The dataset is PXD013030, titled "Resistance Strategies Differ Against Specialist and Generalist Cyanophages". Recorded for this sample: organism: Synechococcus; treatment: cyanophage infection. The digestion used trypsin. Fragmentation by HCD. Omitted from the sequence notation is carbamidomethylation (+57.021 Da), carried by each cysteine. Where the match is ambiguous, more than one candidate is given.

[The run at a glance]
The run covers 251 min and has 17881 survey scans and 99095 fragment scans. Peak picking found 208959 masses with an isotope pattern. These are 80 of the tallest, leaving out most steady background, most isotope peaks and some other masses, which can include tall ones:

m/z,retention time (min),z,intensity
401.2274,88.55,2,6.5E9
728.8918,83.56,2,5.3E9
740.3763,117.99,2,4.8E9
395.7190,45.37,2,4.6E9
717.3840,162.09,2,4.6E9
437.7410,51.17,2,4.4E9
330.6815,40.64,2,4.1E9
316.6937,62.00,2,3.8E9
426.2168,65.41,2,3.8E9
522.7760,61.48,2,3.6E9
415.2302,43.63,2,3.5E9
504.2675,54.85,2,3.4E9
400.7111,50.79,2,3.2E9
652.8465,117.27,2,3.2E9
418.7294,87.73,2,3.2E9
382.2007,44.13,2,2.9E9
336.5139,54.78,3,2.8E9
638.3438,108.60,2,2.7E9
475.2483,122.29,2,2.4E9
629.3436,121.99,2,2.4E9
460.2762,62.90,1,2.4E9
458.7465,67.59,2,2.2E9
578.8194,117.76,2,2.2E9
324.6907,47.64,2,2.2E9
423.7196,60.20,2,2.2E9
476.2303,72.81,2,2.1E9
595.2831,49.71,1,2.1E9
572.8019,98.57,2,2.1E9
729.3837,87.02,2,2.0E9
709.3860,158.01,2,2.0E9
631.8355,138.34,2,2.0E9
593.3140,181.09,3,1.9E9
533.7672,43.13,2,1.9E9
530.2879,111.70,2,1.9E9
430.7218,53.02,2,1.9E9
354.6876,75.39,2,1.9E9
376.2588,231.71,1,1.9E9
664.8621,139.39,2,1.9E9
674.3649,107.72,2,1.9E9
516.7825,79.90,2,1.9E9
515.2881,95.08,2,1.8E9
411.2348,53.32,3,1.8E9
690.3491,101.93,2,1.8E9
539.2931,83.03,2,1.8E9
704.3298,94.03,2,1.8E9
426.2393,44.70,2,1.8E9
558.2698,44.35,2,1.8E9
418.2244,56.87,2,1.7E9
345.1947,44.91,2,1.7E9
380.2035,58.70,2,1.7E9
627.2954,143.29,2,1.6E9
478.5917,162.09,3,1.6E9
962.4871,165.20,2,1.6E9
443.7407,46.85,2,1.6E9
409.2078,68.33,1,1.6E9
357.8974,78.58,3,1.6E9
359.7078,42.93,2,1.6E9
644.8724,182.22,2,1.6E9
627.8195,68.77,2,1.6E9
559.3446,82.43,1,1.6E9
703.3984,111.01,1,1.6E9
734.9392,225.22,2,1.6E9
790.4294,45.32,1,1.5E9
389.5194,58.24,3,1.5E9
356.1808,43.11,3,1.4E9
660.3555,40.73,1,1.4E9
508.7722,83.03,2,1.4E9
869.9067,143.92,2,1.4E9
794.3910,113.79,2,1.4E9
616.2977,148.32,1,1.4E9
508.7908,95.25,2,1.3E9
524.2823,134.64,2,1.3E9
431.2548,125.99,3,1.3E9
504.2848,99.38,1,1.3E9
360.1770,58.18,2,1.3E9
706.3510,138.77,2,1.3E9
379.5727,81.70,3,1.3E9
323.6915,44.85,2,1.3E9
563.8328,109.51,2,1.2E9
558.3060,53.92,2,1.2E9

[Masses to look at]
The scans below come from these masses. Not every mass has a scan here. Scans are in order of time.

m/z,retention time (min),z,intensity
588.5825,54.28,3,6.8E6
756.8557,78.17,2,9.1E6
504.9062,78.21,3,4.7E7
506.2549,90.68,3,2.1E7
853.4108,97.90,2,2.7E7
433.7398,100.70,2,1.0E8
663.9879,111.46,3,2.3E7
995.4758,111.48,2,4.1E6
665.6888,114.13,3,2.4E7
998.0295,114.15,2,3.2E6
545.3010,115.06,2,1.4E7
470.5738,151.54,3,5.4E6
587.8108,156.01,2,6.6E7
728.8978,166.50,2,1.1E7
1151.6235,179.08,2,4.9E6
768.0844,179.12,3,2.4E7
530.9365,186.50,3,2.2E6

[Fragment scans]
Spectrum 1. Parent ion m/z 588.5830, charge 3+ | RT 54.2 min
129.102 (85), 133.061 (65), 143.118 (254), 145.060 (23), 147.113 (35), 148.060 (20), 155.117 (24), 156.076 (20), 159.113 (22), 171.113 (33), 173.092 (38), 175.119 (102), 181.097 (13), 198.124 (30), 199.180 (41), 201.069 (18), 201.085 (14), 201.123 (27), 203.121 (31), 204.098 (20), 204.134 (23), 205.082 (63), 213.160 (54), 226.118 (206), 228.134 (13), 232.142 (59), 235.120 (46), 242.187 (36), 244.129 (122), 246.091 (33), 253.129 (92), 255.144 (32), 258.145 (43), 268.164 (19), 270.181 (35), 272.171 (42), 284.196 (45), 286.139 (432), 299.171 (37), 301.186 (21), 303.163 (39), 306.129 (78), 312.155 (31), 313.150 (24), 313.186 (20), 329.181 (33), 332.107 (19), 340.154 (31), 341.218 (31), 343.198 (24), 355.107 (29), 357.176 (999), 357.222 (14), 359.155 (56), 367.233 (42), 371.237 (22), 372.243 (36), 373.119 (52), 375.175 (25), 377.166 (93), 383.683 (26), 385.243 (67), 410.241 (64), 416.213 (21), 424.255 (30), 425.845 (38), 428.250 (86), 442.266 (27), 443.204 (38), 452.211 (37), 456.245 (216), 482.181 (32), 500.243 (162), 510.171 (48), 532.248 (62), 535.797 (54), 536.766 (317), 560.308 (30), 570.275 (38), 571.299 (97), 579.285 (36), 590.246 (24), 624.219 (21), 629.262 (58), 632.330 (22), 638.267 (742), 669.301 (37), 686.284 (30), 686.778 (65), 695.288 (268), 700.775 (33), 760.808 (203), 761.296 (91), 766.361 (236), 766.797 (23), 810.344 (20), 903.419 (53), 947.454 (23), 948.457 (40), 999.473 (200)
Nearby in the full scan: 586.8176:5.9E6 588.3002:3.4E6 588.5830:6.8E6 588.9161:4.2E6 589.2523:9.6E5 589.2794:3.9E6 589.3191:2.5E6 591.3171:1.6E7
Peptide: GSVMNPCDHPHGGGEGR, 99%
Fragment matches: b2+ 145.060; y1+ 175.119; y3++ 181.097; b3-H2O+ 226.118; y2+ 232.142; b3+ 244.129; int(PCD) 373.119; b4+ 375.175; y8++ 383.683; y9-H2O++ 443.204; y9++ 452.211; y6+ 532.248; y12-H2O++ 629.262; y12++ 638.267; y7+ 669.301; y13-H2O++ 686.284; y13-NH3++ 686.778; y13++ 695.288; y14++ 760.808; y8+ 766.361; b15++ 766.797; y15++ 810.344; y9+ 903.419

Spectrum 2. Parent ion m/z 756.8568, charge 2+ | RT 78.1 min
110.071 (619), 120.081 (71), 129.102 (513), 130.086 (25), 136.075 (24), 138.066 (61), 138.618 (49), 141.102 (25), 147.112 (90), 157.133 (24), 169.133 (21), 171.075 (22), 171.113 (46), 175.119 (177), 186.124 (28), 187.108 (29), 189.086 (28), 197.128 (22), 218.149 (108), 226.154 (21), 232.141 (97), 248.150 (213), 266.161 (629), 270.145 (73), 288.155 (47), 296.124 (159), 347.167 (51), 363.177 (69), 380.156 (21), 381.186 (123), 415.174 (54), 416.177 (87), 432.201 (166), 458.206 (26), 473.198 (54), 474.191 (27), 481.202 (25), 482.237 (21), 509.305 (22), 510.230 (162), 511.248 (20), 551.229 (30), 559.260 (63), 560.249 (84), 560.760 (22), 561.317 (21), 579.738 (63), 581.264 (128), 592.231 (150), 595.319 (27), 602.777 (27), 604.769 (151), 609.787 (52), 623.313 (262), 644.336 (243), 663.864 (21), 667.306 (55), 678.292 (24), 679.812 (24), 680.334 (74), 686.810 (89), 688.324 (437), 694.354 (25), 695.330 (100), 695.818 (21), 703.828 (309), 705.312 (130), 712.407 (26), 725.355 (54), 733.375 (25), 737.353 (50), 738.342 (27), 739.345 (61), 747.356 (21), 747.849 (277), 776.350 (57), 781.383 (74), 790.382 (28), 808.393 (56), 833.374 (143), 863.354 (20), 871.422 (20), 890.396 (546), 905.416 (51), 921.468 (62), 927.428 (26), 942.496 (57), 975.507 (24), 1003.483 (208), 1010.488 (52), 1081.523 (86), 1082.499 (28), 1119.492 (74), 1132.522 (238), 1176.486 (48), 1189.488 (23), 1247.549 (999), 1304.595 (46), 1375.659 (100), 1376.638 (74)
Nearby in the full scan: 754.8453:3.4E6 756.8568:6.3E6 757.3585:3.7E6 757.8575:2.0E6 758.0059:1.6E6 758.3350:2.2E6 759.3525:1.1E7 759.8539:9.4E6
Peptide: HKDELGGALCPCR, 99%
Fragment matches: immonium H 110.071; int(LG) 171.113; y1+ 175.119; b2-H2O+ 248.150; b2+ 266.161; b3-H2O+ 363.177; b3+ 381.186; y3-NH3+ 415.174; y3+ 432.201; a4+ 482.237; b4+ 510.230; b11-NH3++ 581.264; y4+ 592.231; a5+ 595.319; b5+ 623.313; y12-NH3++ 679.812; b6+ 680.334; y12++ 688.324; y5+ 705.312; b7+ 737.353; p-H2O++ 747.849; y6+ 776.350; b8-H2O+ 790.382; b8+ 808.393; y7+ 833.374; y8+ 890.396; y9+ 1003.483; y10+ 1132.522; y11+ 1247.549

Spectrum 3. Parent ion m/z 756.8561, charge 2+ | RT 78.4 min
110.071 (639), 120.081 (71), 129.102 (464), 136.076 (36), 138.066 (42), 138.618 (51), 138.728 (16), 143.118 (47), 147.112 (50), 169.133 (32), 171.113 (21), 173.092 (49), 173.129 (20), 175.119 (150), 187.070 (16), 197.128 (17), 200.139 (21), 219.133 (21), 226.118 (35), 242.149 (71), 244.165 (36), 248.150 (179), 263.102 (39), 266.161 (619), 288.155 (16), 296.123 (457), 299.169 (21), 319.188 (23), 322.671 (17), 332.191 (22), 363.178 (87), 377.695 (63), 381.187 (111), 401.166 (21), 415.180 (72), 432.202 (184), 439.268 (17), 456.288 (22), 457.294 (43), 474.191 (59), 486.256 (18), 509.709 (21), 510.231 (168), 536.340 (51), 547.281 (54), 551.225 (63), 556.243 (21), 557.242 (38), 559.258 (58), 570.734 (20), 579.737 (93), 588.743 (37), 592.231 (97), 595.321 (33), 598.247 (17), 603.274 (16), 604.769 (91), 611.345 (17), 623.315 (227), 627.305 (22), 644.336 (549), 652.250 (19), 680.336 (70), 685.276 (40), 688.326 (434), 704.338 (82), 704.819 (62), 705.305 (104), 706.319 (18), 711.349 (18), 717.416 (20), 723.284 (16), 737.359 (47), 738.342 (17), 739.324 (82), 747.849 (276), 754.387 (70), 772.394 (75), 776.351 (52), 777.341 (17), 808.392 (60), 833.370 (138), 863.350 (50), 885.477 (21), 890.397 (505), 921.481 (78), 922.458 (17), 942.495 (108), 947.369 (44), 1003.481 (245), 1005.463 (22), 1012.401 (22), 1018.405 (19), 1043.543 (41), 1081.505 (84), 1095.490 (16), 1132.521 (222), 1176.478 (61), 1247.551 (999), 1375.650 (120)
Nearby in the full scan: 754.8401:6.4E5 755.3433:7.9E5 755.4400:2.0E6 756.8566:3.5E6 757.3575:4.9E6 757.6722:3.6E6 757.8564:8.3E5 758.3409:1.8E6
The same precursor as scan 2 and at about the same time. Shared peaks include scan 2's y4+, y6+, y7+, y8+, y9+, y10+, y11+ and y12++.
Peptide: HKDELGGALCPCR, 99%
Fragment matches: immonium H 110.071; int(LG-CO) 143.118; int(LG) 171.113; y1+ 175.119; int(GAL) 242.149; b2-H2O+ 248.150; b2+ 266.161; int(LGGA) 299.169; b3-H2O+ 363.178; b3+ 381.187; y3-NH3+ 415.180; y3+ 432.202; int(KDEL) 486.256; b4+ 510.231; y4+ 592.231; a5+ 595.321; b5+ 623.315; b6+ 680.336; y12++ 688.326; b7+ 737.359; p-H2O++ 747.849; y6+ 776.351; b8+ 808.392; y7+ 833.370; y8+ 890.397; b9+ 921.481; y9+ 1003.481; b10+ 1081.505; y10+ 1132.521; y11+ 1247.551; y12+ 1375.650

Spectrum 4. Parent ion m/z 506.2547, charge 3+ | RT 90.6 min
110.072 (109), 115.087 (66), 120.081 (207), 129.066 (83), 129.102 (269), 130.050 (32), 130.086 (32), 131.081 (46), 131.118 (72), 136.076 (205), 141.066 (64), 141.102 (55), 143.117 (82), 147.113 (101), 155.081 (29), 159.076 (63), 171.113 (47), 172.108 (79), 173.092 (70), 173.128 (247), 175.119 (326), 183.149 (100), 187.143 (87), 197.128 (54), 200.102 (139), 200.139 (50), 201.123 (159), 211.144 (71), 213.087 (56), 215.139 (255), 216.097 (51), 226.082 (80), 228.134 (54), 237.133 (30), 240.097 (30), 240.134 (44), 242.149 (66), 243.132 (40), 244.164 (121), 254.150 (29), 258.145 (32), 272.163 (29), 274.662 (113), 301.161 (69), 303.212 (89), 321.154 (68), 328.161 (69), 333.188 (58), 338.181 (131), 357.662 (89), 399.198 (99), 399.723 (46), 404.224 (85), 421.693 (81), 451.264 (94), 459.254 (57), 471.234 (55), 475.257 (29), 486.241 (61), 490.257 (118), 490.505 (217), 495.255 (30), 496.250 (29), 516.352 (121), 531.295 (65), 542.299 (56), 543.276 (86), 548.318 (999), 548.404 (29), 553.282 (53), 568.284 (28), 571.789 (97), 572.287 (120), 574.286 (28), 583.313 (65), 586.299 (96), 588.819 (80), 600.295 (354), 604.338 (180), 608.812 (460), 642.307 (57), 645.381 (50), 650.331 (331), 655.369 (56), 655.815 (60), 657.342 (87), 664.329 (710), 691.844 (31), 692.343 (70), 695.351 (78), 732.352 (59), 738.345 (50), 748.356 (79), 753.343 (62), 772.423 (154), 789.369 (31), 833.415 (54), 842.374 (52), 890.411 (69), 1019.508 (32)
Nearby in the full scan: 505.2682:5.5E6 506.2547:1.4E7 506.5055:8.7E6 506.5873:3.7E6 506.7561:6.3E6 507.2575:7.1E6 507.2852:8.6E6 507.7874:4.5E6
Peptide: VHTDFNQAVTATGR, 90%
Fragment matches: immonium H 110.072; immonium F 120.081; y1+ 175.119; b2+ 237.133; y3+ 333.188; b3+ 338.181; b6++ 357.662; y4+ 404.224; b7++ 421.693; y6+ 604.338; b7+ 842.374

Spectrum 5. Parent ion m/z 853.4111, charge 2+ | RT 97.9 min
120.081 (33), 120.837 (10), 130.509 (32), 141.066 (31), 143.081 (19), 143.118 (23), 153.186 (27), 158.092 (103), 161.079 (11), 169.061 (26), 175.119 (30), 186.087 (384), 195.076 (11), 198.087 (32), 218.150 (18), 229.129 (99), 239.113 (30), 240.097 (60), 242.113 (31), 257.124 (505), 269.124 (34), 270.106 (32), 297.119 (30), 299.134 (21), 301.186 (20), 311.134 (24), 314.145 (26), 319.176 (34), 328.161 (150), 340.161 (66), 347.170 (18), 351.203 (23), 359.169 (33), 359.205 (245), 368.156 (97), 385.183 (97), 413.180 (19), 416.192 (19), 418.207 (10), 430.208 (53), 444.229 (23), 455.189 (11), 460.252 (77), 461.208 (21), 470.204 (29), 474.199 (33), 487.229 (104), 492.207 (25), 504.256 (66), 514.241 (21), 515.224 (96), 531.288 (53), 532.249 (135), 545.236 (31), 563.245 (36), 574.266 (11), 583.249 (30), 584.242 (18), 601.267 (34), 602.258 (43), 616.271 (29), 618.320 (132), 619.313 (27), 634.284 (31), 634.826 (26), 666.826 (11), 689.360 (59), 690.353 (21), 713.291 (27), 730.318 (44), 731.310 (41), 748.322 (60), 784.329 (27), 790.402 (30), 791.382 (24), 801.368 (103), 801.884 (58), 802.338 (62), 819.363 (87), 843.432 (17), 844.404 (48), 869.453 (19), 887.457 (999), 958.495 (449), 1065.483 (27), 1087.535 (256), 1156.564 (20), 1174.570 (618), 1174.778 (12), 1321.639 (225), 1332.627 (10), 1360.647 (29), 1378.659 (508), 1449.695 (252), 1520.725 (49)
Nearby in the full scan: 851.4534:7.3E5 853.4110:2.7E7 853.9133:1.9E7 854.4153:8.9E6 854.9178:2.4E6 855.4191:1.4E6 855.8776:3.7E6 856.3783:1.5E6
Peptide: NAAAGFSEAPTASATPSR, 99%
Fragment matches: immonium F 120.081; int(AA) 143.081; a2+ 158.092; b2-NH3+ 169.061; y1+ 175.119; b2+ 186.087; a3+ 229.129; b3-H2O+ 239.113; b3-NH3+ 240.097; b3+ 257.124; b4-NH3+ 311.134; b4+ 328.161; int(AAGF) 347.170; y3+ 359.205; b5-NH3+ 368.156; b5+ 385.183; y9++ 444.229; y4+ 460.252; a6+ 504.256; b6-H2O+ 514.241; b6-NH3+ 515.224; y5+ 531.288; b6+ 532.249; b7-H2O+ 601.267; b7-NH3+ 602.258; y6+ 618.320; y7+ 689.360; b8-H2O+ 730.318; b8+ 748.322; y8+ 790.402; b9-NH3+ 802.338; b9+ 819.363; p-H2O++ 844.404; y9-H2O+ 869.453; y9+ 887.457; y10+ 958.495; y11+ 1087.535; y12-H2O+ 1156.564; y12+ 1174.570; y13+ 1321.639; y14-H2O+ 1360.647; y14+ 1378.659; y15+ 1449.695; y16+ 1520.725

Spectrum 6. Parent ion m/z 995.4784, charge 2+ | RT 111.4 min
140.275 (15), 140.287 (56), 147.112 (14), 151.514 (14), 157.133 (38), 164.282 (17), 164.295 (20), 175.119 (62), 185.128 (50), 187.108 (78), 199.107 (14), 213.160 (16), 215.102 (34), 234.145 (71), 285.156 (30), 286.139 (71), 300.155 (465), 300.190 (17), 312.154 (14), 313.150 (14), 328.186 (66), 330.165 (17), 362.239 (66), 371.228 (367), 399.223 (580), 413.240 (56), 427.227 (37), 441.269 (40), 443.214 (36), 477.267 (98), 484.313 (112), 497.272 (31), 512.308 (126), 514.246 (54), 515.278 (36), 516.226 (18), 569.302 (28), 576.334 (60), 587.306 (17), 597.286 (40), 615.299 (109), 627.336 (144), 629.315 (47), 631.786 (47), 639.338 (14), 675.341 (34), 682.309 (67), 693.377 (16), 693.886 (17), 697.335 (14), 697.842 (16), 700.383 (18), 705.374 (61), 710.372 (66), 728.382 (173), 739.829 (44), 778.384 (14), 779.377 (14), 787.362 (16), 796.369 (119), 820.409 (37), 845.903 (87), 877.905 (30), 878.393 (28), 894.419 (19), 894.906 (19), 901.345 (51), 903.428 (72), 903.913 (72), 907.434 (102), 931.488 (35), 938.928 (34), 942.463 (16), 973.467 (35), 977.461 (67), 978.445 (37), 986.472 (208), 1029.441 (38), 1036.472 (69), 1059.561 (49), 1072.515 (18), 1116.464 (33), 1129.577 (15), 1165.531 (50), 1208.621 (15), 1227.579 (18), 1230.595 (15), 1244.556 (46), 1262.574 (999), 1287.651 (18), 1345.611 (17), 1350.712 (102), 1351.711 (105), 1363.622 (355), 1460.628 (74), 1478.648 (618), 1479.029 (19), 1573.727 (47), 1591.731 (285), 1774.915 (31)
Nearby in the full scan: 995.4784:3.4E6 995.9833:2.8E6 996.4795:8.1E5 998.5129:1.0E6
Peptide: LADVIDTPEESDEVDKSK, 99%
Fragment matches: y1+ 147.112; a2+ 157.133; b2+ 185.128; int(DV-CO) 187.108; int(TP) 199.107; int(VI) 213.160; int(DV) 215.102; y2+ 234.145; int(ADV) 286.139; b3+ 300.155; int(IDT-H2O) 312.154; int(DVI) 328.186; int(IDT) 330.165; y3+ 362.239; a4+ 371.228; b4+ 399.223; int(DVID) 443.214; y4+ 477.267; a5+ 484.313; b5+ 512.308; y5+ 576.334; b6+ 627.336; y11++ 631.786; y12++ 682.309; a7+ 700.383; y6+ 705.374; b7-H2O+ 710.372; b7+ 728.382; y13++ 739.829; y14-H2O++ 787.362; y14++ 796.369; y7+ 820.409; y15++ 845.903; y16-H2O++ 894.419; y16-NH3++ 894.906; y8+ 907.434; y17++ 938.928; p-H2O++ 986.472; y9+ 1036.472; y10+ 1165.531; y11-H2O+ 1244.556; y11+ 1262.574; y12-H2O+ 1345.611; y12+ 1363.622; y13-H2O+ 1460.628; y13+ 1478.648; y14-H2O+ 1573.727; y14+ 1591.731

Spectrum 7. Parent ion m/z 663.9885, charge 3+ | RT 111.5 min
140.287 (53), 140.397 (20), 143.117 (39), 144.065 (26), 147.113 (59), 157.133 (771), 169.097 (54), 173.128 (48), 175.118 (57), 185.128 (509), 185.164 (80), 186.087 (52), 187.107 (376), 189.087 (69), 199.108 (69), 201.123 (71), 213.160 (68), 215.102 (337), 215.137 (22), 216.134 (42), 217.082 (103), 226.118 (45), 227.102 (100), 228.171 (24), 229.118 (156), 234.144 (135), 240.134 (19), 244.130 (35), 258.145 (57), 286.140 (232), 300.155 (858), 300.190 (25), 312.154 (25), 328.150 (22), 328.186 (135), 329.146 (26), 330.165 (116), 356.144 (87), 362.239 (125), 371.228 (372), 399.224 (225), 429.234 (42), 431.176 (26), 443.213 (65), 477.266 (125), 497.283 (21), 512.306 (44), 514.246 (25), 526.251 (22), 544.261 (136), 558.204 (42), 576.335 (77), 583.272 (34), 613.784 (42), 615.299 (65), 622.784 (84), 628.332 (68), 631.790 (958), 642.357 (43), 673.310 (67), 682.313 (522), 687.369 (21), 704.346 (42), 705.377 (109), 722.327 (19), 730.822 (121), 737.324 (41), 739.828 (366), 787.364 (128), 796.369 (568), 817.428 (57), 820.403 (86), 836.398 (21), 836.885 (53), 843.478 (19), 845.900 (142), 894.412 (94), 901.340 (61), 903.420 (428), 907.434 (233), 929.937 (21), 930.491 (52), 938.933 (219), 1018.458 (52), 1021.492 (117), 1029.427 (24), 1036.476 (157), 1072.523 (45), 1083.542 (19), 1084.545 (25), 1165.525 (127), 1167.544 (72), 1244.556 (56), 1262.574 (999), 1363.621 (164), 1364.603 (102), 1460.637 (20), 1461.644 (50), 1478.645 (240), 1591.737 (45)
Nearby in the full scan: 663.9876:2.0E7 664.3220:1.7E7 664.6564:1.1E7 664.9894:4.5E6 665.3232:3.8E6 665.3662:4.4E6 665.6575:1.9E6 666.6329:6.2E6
The same neutral mass as scan 6, at another charge and at about the same time. The peaks in common include that scan's y12+, y12++, y13+, y13++, y14+, y14++, y15++ and y17++.
Peptide: LADVIDTPEESDEVDKSK, 99%
Fragment matches: y1+ 147.113; a2+ 157.133; b2+ 185.128; int(VI-CO) 185.164; int(DV-CO) 187.107; int(DT-CO) 189.087; int(TP) 199.108; int(ID-CO) 201.123; int(VI) 213.160; int(DV) 215.102; y2-H2O+ 216.134; int(DT) 217.082; int(PE) 227.102; int(ID) 229.118; y2+ 234.144; int(DK) 244.130; int(ADV) 286.140; b3+ 300.155; int(IDT-H2O) 312.154; int(TPE) 328.150; int(DVI) 328.186; int(IDT) 330.165; int(PEE) 356.144; y3+ 362.239; a4+ 371.228; b4+ 399.224; int(VIDT) 429.234; int(SDEV) 431.176; int(DVID) 443.213; y4+ 477.266; b5+ 512.306; int(PEESD) 558.204; y5+ 576.335; y11-H2O++ 622.784; y11++ 631.790; y12-H2O++ 673.310; y12++ 682.313; y6-H2O+ 687.369; y6+ 705.377; y13-H2O++ 730.822; y13++ 739.828; y14-H2O++ 787.364; y14++ 796.369; y7+ 820.403; y15++ 845.900; y16-H2O++ 894.412; y16++ 903.420; y8+ 907.434; y17-H2O++ 929.937; y17++ 938.933; y9-H2O+ 1018.458; y9+ 1036.476; y10+ 1165.525; y11-H2O+ 1244.556; y11+ 1262.574; y12+ 1363.621; y13-H2O+ 1460.637; y13+ 1478.645; y14+ 1591.737

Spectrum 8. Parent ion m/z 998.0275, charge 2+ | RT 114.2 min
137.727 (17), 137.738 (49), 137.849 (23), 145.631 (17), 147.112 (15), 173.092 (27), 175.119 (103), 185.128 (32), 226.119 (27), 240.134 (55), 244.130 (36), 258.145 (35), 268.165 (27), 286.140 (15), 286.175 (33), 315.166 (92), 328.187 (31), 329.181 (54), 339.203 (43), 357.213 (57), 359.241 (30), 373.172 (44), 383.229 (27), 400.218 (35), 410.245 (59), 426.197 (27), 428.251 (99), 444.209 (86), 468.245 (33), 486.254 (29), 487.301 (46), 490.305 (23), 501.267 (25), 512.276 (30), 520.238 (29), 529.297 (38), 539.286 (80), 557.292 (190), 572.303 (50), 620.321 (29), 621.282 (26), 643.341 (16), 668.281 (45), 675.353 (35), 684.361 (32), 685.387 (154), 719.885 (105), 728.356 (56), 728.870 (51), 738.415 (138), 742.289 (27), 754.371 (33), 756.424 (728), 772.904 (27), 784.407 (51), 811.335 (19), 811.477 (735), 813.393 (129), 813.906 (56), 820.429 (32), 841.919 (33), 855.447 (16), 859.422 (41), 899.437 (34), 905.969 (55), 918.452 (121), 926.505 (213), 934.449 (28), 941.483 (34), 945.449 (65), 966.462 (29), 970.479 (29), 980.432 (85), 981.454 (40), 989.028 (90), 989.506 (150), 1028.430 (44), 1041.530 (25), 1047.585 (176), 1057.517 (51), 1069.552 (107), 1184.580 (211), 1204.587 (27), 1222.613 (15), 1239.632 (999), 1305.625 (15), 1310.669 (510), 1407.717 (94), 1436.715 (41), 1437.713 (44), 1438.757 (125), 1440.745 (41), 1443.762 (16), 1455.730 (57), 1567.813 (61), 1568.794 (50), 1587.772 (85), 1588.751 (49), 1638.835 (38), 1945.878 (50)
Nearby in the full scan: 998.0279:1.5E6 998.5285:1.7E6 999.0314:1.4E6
Peptide: IATAAEKAPTDDPNIQALR, 99%
Fragment matches: int(AT) 173.092; y1+ 175.119; b2+ 185.128; int(ATA-H2O) 226.119; int(EK-H2O) 240.134; int(ATA) 244.130; int(EK) 258.145; b3-H2O+ 268.165; b3+ 286.175; int(ATAA) 315.166; int(AEK) 329.181; b4-H2O+ 339.203; b4+ 357.213; y3+ 359.241; int(TAAE) 373.172; int(AAEK) 400.218; b5+ 428.251; y4+ 487.301; a6+ 529.297; b6-H2O+ 539.286; b6+ 557.292; y11++ 620.321; b7+ 685.387; y13++ 719.885; b8-H2O+ 738.415; b8+ 756.424; y14++ 784.407; y7+ 811.477; y16++ 855.447; y17++ 905.969; y8+ 926.505; y18++ 941.483; p-H2O++ 989.028; p-NH3++ 989.506; y9+ 1041.530; b11+ 1069.552; b12+ 1184.580; y11-NH3+ 1222.613; y11+ 1239.632; y12+ 1310.669; y13+ 1438.757; y14+ 1567.813; y15+ 1638.835

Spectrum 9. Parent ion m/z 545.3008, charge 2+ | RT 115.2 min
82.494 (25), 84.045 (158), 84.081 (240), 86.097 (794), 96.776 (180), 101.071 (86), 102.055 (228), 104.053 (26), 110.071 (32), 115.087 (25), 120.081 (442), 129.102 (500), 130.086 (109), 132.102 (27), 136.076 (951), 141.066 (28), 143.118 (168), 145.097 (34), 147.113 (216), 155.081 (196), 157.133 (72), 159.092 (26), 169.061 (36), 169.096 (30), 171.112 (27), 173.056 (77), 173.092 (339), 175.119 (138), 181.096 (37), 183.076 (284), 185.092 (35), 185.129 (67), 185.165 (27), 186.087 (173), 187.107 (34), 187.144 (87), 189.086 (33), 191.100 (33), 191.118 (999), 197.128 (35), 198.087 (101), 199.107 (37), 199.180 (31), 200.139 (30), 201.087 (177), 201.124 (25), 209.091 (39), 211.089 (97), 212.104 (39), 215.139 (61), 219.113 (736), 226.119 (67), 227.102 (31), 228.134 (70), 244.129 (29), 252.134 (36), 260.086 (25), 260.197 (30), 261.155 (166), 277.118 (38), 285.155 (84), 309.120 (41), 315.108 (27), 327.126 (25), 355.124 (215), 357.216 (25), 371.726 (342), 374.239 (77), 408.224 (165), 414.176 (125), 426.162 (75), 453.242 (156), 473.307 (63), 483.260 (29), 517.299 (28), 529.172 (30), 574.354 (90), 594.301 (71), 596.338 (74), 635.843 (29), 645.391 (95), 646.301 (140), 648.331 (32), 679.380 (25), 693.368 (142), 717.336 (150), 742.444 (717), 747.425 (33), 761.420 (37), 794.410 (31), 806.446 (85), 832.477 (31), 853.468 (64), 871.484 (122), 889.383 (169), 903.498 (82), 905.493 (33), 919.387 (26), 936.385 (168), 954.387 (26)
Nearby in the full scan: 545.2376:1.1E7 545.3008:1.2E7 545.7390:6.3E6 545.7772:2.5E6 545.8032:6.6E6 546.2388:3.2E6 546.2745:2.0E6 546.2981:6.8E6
Peptide: AFEPATVNIK, 99%
Fragment matches: immonium E-H2O 84.045; immonium K-NH3 84.081; immonium L/I 86.097; immonium E 102.055; immonium F 120.081; y1-H2O+ 129.102; y1-NH3+ 130.086; y1+ 147.113; a2+ 191.118; b2+ 219.113; y2+ 260.197; y3-NH3+ 357.216; y7++ 371.726; y3+ 374.239; y4+ 473.307; y5+ 574.354; int(PATVNI) 596.338; y6+ 645.391; y7+ 742.444; y8-H2O+ 853.468; y8+ 871.484

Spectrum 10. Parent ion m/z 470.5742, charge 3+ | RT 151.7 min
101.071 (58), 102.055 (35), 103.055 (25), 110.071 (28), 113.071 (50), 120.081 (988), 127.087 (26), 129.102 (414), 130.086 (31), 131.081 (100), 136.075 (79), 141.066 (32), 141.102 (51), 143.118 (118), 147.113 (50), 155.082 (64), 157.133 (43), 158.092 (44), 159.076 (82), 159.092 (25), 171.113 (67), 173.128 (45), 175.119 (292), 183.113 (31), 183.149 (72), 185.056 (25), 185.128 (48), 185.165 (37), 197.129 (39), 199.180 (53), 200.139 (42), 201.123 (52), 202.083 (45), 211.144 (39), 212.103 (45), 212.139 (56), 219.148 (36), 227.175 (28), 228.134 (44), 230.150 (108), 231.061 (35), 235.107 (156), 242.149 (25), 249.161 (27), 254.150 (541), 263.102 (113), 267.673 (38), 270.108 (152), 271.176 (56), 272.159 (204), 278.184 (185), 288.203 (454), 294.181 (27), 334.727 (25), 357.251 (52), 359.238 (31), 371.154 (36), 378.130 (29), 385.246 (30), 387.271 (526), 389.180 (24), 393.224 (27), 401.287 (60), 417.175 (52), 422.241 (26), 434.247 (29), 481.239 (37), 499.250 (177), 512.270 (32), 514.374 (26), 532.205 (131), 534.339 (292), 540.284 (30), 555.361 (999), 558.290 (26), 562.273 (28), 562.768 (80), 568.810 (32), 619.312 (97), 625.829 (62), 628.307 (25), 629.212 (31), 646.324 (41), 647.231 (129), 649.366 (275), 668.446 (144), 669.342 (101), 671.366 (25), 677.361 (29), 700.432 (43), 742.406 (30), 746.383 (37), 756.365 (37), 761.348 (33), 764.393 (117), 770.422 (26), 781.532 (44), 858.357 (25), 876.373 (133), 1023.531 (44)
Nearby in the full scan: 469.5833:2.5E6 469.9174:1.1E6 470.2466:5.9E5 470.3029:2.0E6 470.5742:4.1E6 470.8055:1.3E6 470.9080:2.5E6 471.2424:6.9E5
Peptide: KTPGDFDDFVLR, 99%
Fragment matches: immonium F 120.081; y1-NH3+ 158.092; y1+ 175.119; b2-H2O+ 212.139; b2+ 230.150; y4++ 267.673; int(PGD) 270.108; y2-NH3+ 271.176; y2+ 288.203; int(TPGD) 371.154; int(DFD) 378.130; y3+ 387.271; int(PGDF) 417.175; b5-H2O+ 481.239; b5+ 499.250; int(PGDFD) 532.205; y4+ 534.339; b6-H2O+ 628.307; b6+ 646.324; int(PGDFDD) 647.231; y5+ 649.366; y6-H2O+ 746.383; b7+ 761.348; y6+ 764.393; b8-H2O+ 858.357; b8+ 876.373

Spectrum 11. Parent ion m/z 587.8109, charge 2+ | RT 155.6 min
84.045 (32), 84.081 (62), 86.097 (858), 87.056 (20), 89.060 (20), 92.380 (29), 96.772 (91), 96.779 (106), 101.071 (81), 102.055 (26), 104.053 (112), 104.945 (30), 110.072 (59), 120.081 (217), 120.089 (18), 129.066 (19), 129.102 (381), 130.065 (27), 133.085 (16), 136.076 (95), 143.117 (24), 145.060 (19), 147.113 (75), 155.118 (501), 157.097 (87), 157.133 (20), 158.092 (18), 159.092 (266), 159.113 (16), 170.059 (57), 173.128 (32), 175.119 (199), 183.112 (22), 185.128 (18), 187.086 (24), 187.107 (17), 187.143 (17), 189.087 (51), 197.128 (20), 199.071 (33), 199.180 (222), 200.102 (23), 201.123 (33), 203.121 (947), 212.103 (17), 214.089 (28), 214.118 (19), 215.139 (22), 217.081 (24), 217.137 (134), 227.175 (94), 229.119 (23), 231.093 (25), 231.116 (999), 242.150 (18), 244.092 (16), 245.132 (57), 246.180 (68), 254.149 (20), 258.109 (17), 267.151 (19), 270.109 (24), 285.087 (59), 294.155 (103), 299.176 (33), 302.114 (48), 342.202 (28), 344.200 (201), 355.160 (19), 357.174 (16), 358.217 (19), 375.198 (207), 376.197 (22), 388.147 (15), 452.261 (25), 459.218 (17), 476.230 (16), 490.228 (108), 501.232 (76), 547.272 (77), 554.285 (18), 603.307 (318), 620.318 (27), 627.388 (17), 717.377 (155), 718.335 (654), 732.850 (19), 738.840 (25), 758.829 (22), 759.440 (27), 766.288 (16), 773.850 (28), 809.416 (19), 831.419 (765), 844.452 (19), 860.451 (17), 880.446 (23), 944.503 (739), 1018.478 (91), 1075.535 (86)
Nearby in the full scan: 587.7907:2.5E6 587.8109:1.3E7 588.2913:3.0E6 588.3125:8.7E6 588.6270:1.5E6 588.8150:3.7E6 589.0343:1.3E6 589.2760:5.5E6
Peptide: VMIIDLDAER, 99%
Fragment matches: immonium E-H2O 84.045; immonium L/I 86.097; immonium E 102.055; immonium M 104.053; y1-NH3+ 158.092; y1+ 175.119; int(II-CO) 199.180; int(ID-CO) 201.123; a2+ 203.121; int(MI-CO) 217.137; int(II) 227.175; int(ID) 229.119; b2+ 231.116; int(MI) 245.132; int(IID) 342.202; b3+ 344.200; int(MII) 358.217; y3+ 375.198; y4+ 490.228; y5+ 603.307; y6+ 718.335; y7+ 831.419; y8+ 944.503; y9+ 1075.535

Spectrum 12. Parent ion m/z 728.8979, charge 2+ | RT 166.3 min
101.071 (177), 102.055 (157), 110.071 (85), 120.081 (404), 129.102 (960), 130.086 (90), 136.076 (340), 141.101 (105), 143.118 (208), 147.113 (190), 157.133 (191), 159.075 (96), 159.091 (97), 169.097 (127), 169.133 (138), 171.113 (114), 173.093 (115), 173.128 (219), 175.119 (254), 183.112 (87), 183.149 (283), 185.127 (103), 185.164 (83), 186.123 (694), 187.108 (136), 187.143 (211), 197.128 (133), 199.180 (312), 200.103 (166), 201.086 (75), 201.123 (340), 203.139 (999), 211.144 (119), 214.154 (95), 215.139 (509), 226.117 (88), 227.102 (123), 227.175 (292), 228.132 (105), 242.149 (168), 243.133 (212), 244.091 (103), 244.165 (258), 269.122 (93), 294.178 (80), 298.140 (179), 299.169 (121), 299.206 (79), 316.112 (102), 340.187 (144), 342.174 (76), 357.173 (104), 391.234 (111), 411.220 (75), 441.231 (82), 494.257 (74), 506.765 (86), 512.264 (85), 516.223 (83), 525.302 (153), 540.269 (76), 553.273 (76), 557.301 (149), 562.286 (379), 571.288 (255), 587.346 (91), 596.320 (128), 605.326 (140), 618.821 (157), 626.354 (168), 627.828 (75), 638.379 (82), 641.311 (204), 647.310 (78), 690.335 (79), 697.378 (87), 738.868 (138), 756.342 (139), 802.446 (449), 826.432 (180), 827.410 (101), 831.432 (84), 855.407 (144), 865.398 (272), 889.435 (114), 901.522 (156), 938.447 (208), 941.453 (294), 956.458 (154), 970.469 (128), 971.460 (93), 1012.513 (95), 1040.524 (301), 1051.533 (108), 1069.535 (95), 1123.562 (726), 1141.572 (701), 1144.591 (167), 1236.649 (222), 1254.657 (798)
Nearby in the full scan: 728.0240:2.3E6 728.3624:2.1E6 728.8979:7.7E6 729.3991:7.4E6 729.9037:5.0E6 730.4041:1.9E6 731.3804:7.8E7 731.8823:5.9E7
Peptide: GKPELTAEDVTLLA, 99%
Fragment matches: immonium E 102.055; b2-NH3+ 169.097; y2-H2O+ 185.127; b2+ 186.123; y2+ 203.139; int(AED) 316.112; b7-H2O++ 340.187; int(PELT) 441.231; b5+ 525.302; b11-H2O++ 562.286; b11++ 571.288; b12-H2O++ 618.821; b6+ 626.354; b12++ 627.828; int(PELTAE) 641.311; b7+ 697.378; b8+ 826.432; y8+ 831.432; b9+ 941.453; b10+ 1040.524; b11-H2O+ 1123.562; b11+ 1141.572; b12-H2O+ 1236.649; b12+ 1254.657

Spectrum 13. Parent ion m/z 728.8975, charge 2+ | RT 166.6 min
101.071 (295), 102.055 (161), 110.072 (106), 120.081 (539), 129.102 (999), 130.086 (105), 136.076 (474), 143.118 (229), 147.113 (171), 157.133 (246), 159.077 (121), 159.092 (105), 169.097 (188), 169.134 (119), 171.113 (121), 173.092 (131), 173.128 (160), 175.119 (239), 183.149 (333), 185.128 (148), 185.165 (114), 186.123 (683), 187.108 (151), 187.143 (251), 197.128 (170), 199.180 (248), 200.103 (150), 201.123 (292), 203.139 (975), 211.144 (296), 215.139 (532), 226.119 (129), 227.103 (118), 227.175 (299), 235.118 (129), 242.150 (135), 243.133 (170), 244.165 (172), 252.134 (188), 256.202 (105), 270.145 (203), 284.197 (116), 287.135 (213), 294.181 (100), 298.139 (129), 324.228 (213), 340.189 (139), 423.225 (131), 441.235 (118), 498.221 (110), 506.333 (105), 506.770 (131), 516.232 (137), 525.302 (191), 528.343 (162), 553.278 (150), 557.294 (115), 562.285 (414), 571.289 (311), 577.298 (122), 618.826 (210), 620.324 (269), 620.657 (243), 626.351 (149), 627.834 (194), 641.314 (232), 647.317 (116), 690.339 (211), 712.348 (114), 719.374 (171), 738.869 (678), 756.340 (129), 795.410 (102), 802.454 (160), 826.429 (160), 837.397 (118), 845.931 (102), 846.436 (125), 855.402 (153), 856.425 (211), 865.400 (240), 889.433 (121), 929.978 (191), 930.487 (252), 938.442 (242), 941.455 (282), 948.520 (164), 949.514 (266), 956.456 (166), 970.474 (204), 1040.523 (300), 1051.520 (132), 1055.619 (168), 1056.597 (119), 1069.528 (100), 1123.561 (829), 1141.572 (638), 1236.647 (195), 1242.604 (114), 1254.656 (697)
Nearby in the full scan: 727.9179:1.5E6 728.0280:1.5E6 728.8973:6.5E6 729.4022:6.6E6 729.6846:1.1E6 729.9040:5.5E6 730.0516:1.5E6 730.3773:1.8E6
Same precursor as scan 12 and at about the same time. Recurring here: that scan's b8+, b9+, b10+, b11+, b11++, b12+, b12++ and y2+.
Peptide: GKPELTAEDVTLLA, 99%
Fragment matches: immonium E 102.055; b2-NH3+ 169.097; y2-H2O+ 185.128; b2+ 186.123; y2+ 203.139; b7-H2O++ 340.189; int(PELT) 441.235; b5+ 525.302; b11-H2O++ 562.285; b11++ 571.289; b12-H2O++ 618.826; b6+ 626.351; b12++ 627.834; int(PELTAE) 641.314; b8+ 826.429; b9+ 941.455; b10+ 1040.523; b11-H2O+ 1123.561; b11+ 1141.572; b12-H2O+ 1236.647; b12+ 1254.656

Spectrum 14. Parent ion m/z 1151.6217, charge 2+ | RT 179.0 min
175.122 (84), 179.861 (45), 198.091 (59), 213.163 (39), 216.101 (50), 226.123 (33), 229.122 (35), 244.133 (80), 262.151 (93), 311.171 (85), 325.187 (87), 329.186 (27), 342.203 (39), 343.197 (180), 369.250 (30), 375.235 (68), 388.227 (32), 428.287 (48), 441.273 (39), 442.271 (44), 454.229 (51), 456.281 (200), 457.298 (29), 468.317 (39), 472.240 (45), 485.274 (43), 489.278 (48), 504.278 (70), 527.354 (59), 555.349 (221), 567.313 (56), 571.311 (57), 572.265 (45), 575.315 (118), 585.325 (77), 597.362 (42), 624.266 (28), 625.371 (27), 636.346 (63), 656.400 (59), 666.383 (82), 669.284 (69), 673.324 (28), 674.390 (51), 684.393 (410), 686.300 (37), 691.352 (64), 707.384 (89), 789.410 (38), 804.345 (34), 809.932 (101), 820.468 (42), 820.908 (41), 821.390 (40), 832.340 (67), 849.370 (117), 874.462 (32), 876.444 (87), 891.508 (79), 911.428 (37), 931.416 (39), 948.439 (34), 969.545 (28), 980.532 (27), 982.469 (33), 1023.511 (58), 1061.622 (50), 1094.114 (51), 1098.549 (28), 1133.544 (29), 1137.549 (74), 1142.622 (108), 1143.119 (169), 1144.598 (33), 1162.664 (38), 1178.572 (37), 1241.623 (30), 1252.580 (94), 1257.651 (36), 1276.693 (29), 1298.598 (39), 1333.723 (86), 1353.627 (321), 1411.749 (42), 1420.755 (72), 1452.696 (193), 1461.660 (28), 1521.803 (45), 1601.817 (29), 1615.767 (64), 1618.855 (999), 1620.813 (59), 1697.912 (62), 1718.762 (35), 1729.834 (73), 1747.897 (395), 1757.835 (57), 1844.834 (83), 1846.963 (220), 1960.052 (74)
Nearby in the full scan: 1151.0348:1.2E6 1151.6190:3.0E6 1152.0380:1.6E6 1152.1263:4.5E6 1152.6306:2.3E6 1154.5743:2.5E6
Peptide: DKVIVEPTSGNTGIALAFTAAAR, 99%
Fragment matches: y1+ 175.122; b2-H2O+ 226.123; b2+ 244.133; b3-H2O+ 325.187; int(IVE) 342.203; b3+ 343.197; int(IALA) 369.250; y4+ 388.227; a4+ 428.287; int(VIVE) 441.273; b4+ 456.281; y5+ 489.278; a5+ 527.354; b5+ 555.349; y6+ 636.346; a6+ 656.400; b6-H2O+ 666.383; b6+ 684.393; y7+ 707.384; y17++ 809.932; y8+ 820.468; y18++ 874.462; y9+ 891.508; y20++ 980.532; y11+ 1061.622; y22++ 1094.114; p-H2O++ 1142.622; p-NH3++ 1143.119; y12+ 1162.664; b12+ 1241.623; y13+ 1276.693; y14+ 1333.723; b14+ 1411.749; y15+ 1420.755; y16+ 1521.803; y17-NH3+ 1601.817; y17+ 1618.855; y18+ 1747.897; y19+ 1846.963; y20+ 1960.052

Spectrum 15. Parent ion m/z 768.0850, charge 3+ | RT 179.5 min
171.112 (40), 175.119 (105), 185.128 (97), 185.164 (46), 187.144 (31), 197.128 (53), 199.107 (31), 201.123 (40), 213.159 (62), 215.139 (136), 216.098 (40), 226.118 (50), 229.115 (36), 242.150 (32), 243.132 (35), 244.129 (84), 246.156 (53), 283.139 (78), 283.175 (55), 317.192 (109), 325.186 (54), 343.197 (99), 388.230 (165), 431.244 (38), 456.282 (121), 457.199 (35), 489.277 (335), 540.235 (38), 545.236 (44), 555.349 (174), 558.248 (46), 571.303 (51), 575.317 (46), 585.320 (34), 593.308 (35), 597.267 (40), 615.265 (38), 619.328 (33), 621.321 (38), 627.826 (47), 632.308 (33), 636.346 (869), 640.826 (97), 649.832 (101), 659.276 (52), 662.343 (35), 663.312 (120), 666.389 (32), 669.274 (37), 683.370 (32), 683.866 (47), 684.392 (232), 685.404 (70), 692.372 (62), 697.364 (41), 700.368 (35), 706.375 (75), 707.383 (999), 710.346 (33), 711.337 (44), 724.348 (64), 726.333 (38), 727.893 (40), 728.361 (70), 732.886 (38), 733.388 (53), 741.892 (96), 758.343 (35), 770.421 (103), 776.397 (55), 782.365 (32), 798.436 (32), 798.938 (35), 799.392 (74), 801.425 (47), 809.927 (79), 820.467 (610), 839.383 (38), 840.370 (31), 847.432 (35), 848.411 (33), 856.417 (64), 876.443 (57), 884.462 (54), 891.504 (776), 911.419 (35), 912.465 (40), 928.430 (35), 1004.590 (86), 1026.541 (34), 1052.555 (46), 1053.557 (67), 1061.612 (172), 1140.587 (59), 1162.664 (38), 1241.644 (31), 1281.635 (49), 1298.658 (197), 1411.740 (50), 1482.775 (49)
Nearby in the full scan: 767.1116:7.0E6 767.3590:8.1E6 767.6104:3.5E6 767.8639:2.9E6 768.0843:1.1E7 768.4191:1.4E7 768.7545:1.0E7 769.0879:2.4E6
Same neutral mass as scan 14, in a different charge state and at about the same time. The peaks in common include scan 14's y5+, y6+, y7+, y8+, y9+, y11+, y12+ and y17++.
Peptide: DKVIVEPTSGNTGIALAFTAAAR, 99%
Fragment matches: int(GI) 171.112; y1+ 175.119; int(IA) 185.128; int(VI-CO) 185.164; int(PT) 199.107; int(VI) 213.159; int(NT) 216.098; b2-H2O+ 226.118; int(GIA) 242.150; b2+ 244.129; y2+ 246.156; y3+ 317.192; b3-H2O+ 325.186; b3+ 343.197; y4+ 388.230; b4+ 456.282; y5+ 489.277; b5+ 555.349; int(PTSGNT) 558.248; b12++ 621.321; y6+ 636.346; b13-H2O++ 640.826; b13++ 649.832; b6+ 684.392; b14-H2O++ 697.364; b14++ 706.375; y7+ 707.383; b15-H2O++ 732.886; b15-H2O++ iso1 733.388; b15++ 741.892; b16++ 798.436; b16++ iso1 798.938; y17-NH3++ 801.425; y17++ 809.927; y8+ 820.467; y9+ 891.504; y10+ 1004.590; b10+ 1026.541; y11+ 1061.612; b11+ 1140.587; y12+ 1162.664; b12+ 1241.644; b13-NH3+ 1281.635; b13+ 1298.658; b14+ 1411.740; b15+ 1482.775

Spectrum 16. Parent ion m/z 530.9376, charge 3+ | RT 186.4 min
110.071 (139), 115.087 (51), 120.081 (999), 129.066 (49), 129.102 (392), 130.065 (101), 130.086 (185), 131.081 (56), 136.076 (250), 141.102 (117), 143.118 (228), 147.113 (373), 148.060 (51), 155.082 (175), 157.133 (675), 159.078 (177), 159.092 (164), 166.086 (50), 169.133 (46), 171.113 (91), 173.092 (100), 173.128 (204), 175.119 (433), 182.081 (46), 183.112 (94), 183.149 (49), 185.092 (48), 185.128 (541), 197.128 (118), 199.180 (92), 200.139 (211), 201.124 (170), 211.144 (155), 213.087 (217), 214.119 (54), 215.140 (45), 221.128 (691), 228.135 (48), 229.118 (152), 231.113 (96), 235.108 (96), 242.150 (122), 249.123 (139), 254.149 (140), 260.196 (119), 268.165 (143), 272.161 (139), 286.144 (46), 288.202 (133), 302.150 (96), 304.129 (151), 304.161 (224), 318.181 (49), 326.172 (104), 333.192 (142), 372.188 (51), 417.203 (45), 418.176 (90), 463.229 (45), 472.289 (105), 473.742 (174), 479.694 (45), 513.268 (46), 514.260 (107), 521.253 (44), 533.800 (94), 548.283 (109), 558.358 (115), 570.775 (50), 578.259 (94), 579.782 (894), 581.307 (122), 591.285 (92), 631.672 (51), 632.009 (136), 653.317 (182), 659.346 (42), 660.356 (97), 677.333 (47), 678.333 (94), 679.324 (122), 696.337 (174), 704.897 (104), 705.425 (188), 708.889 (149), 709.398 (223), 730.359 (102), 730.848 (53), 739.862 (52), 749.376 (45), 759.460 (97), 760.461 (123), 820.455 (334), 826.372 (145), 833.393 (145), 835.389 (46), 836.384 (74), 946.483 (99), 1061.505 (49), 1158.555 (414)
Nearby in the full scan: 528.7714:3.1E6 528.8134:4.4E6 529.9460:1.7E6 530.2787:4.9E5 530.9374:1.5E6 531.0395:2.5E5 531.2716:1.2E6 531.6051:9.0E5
Peptide: LATFPDLHDTFWK, 99%
Fragment matches: immonium H 110.071; immonium F 120.081; y1-H2O+ 129.102; y1-NH3+ 130.086; y1+ 147.113; a2+ 157.133; immonium W 159.092; b2+ 185.128; b3-H2O+ 268.165; int(PDL) 326.172; y2+ 333.192; y6++ 417.203; y3-NH3+ 463.229; y7++ 473.742; y9-H2O++ 570.775; int(PDLHD) 578.259; y9++ 579.782; y4+ 581.307; y10++ 653.317; y5+ 696.337; y12-H2O++ 730.359; y12-NH3++ 730.848; y6+ 833.393; y7+ 946.483; y8+ 1061.505; y9+ 1158.555

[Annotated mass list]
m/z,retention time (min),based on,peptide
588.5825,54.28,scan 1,GSVMNPCDHPHGGGEGR
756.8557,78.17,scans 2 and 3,HKDELGGALCPCR
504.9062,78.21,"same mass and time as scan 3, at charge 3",HKDELGGALCPCR
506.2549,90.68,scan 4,VHTDFNQAVTATGR
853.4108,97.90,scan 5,NAAAGFSEAPTASATPSR
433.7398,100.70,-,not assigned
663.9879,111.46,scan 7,LADVIDTPEESDEVDKSK
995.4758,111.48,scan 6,LADVIDTPEESDEVDKSK
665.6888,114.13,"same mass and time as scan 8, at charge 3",IATAAEKAPTDDPNIQALR
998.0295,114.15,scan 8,IATAAEKAPTDDPNIQALR
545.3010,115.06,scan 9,AFEPATVNIK
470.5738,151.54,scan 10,KTPGDFDDFVLR
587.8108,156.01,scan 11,VMIIDLDAER
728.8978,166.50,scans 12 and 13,GKPELTAEDVTLLA
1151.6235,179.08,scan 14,DKVIVEPTSGNTGIALAFTAAAR
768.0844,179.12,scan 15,DKVIVEPTSGNTGIALAFTAAAR
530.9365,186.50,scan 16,LATFPDLHDTFWK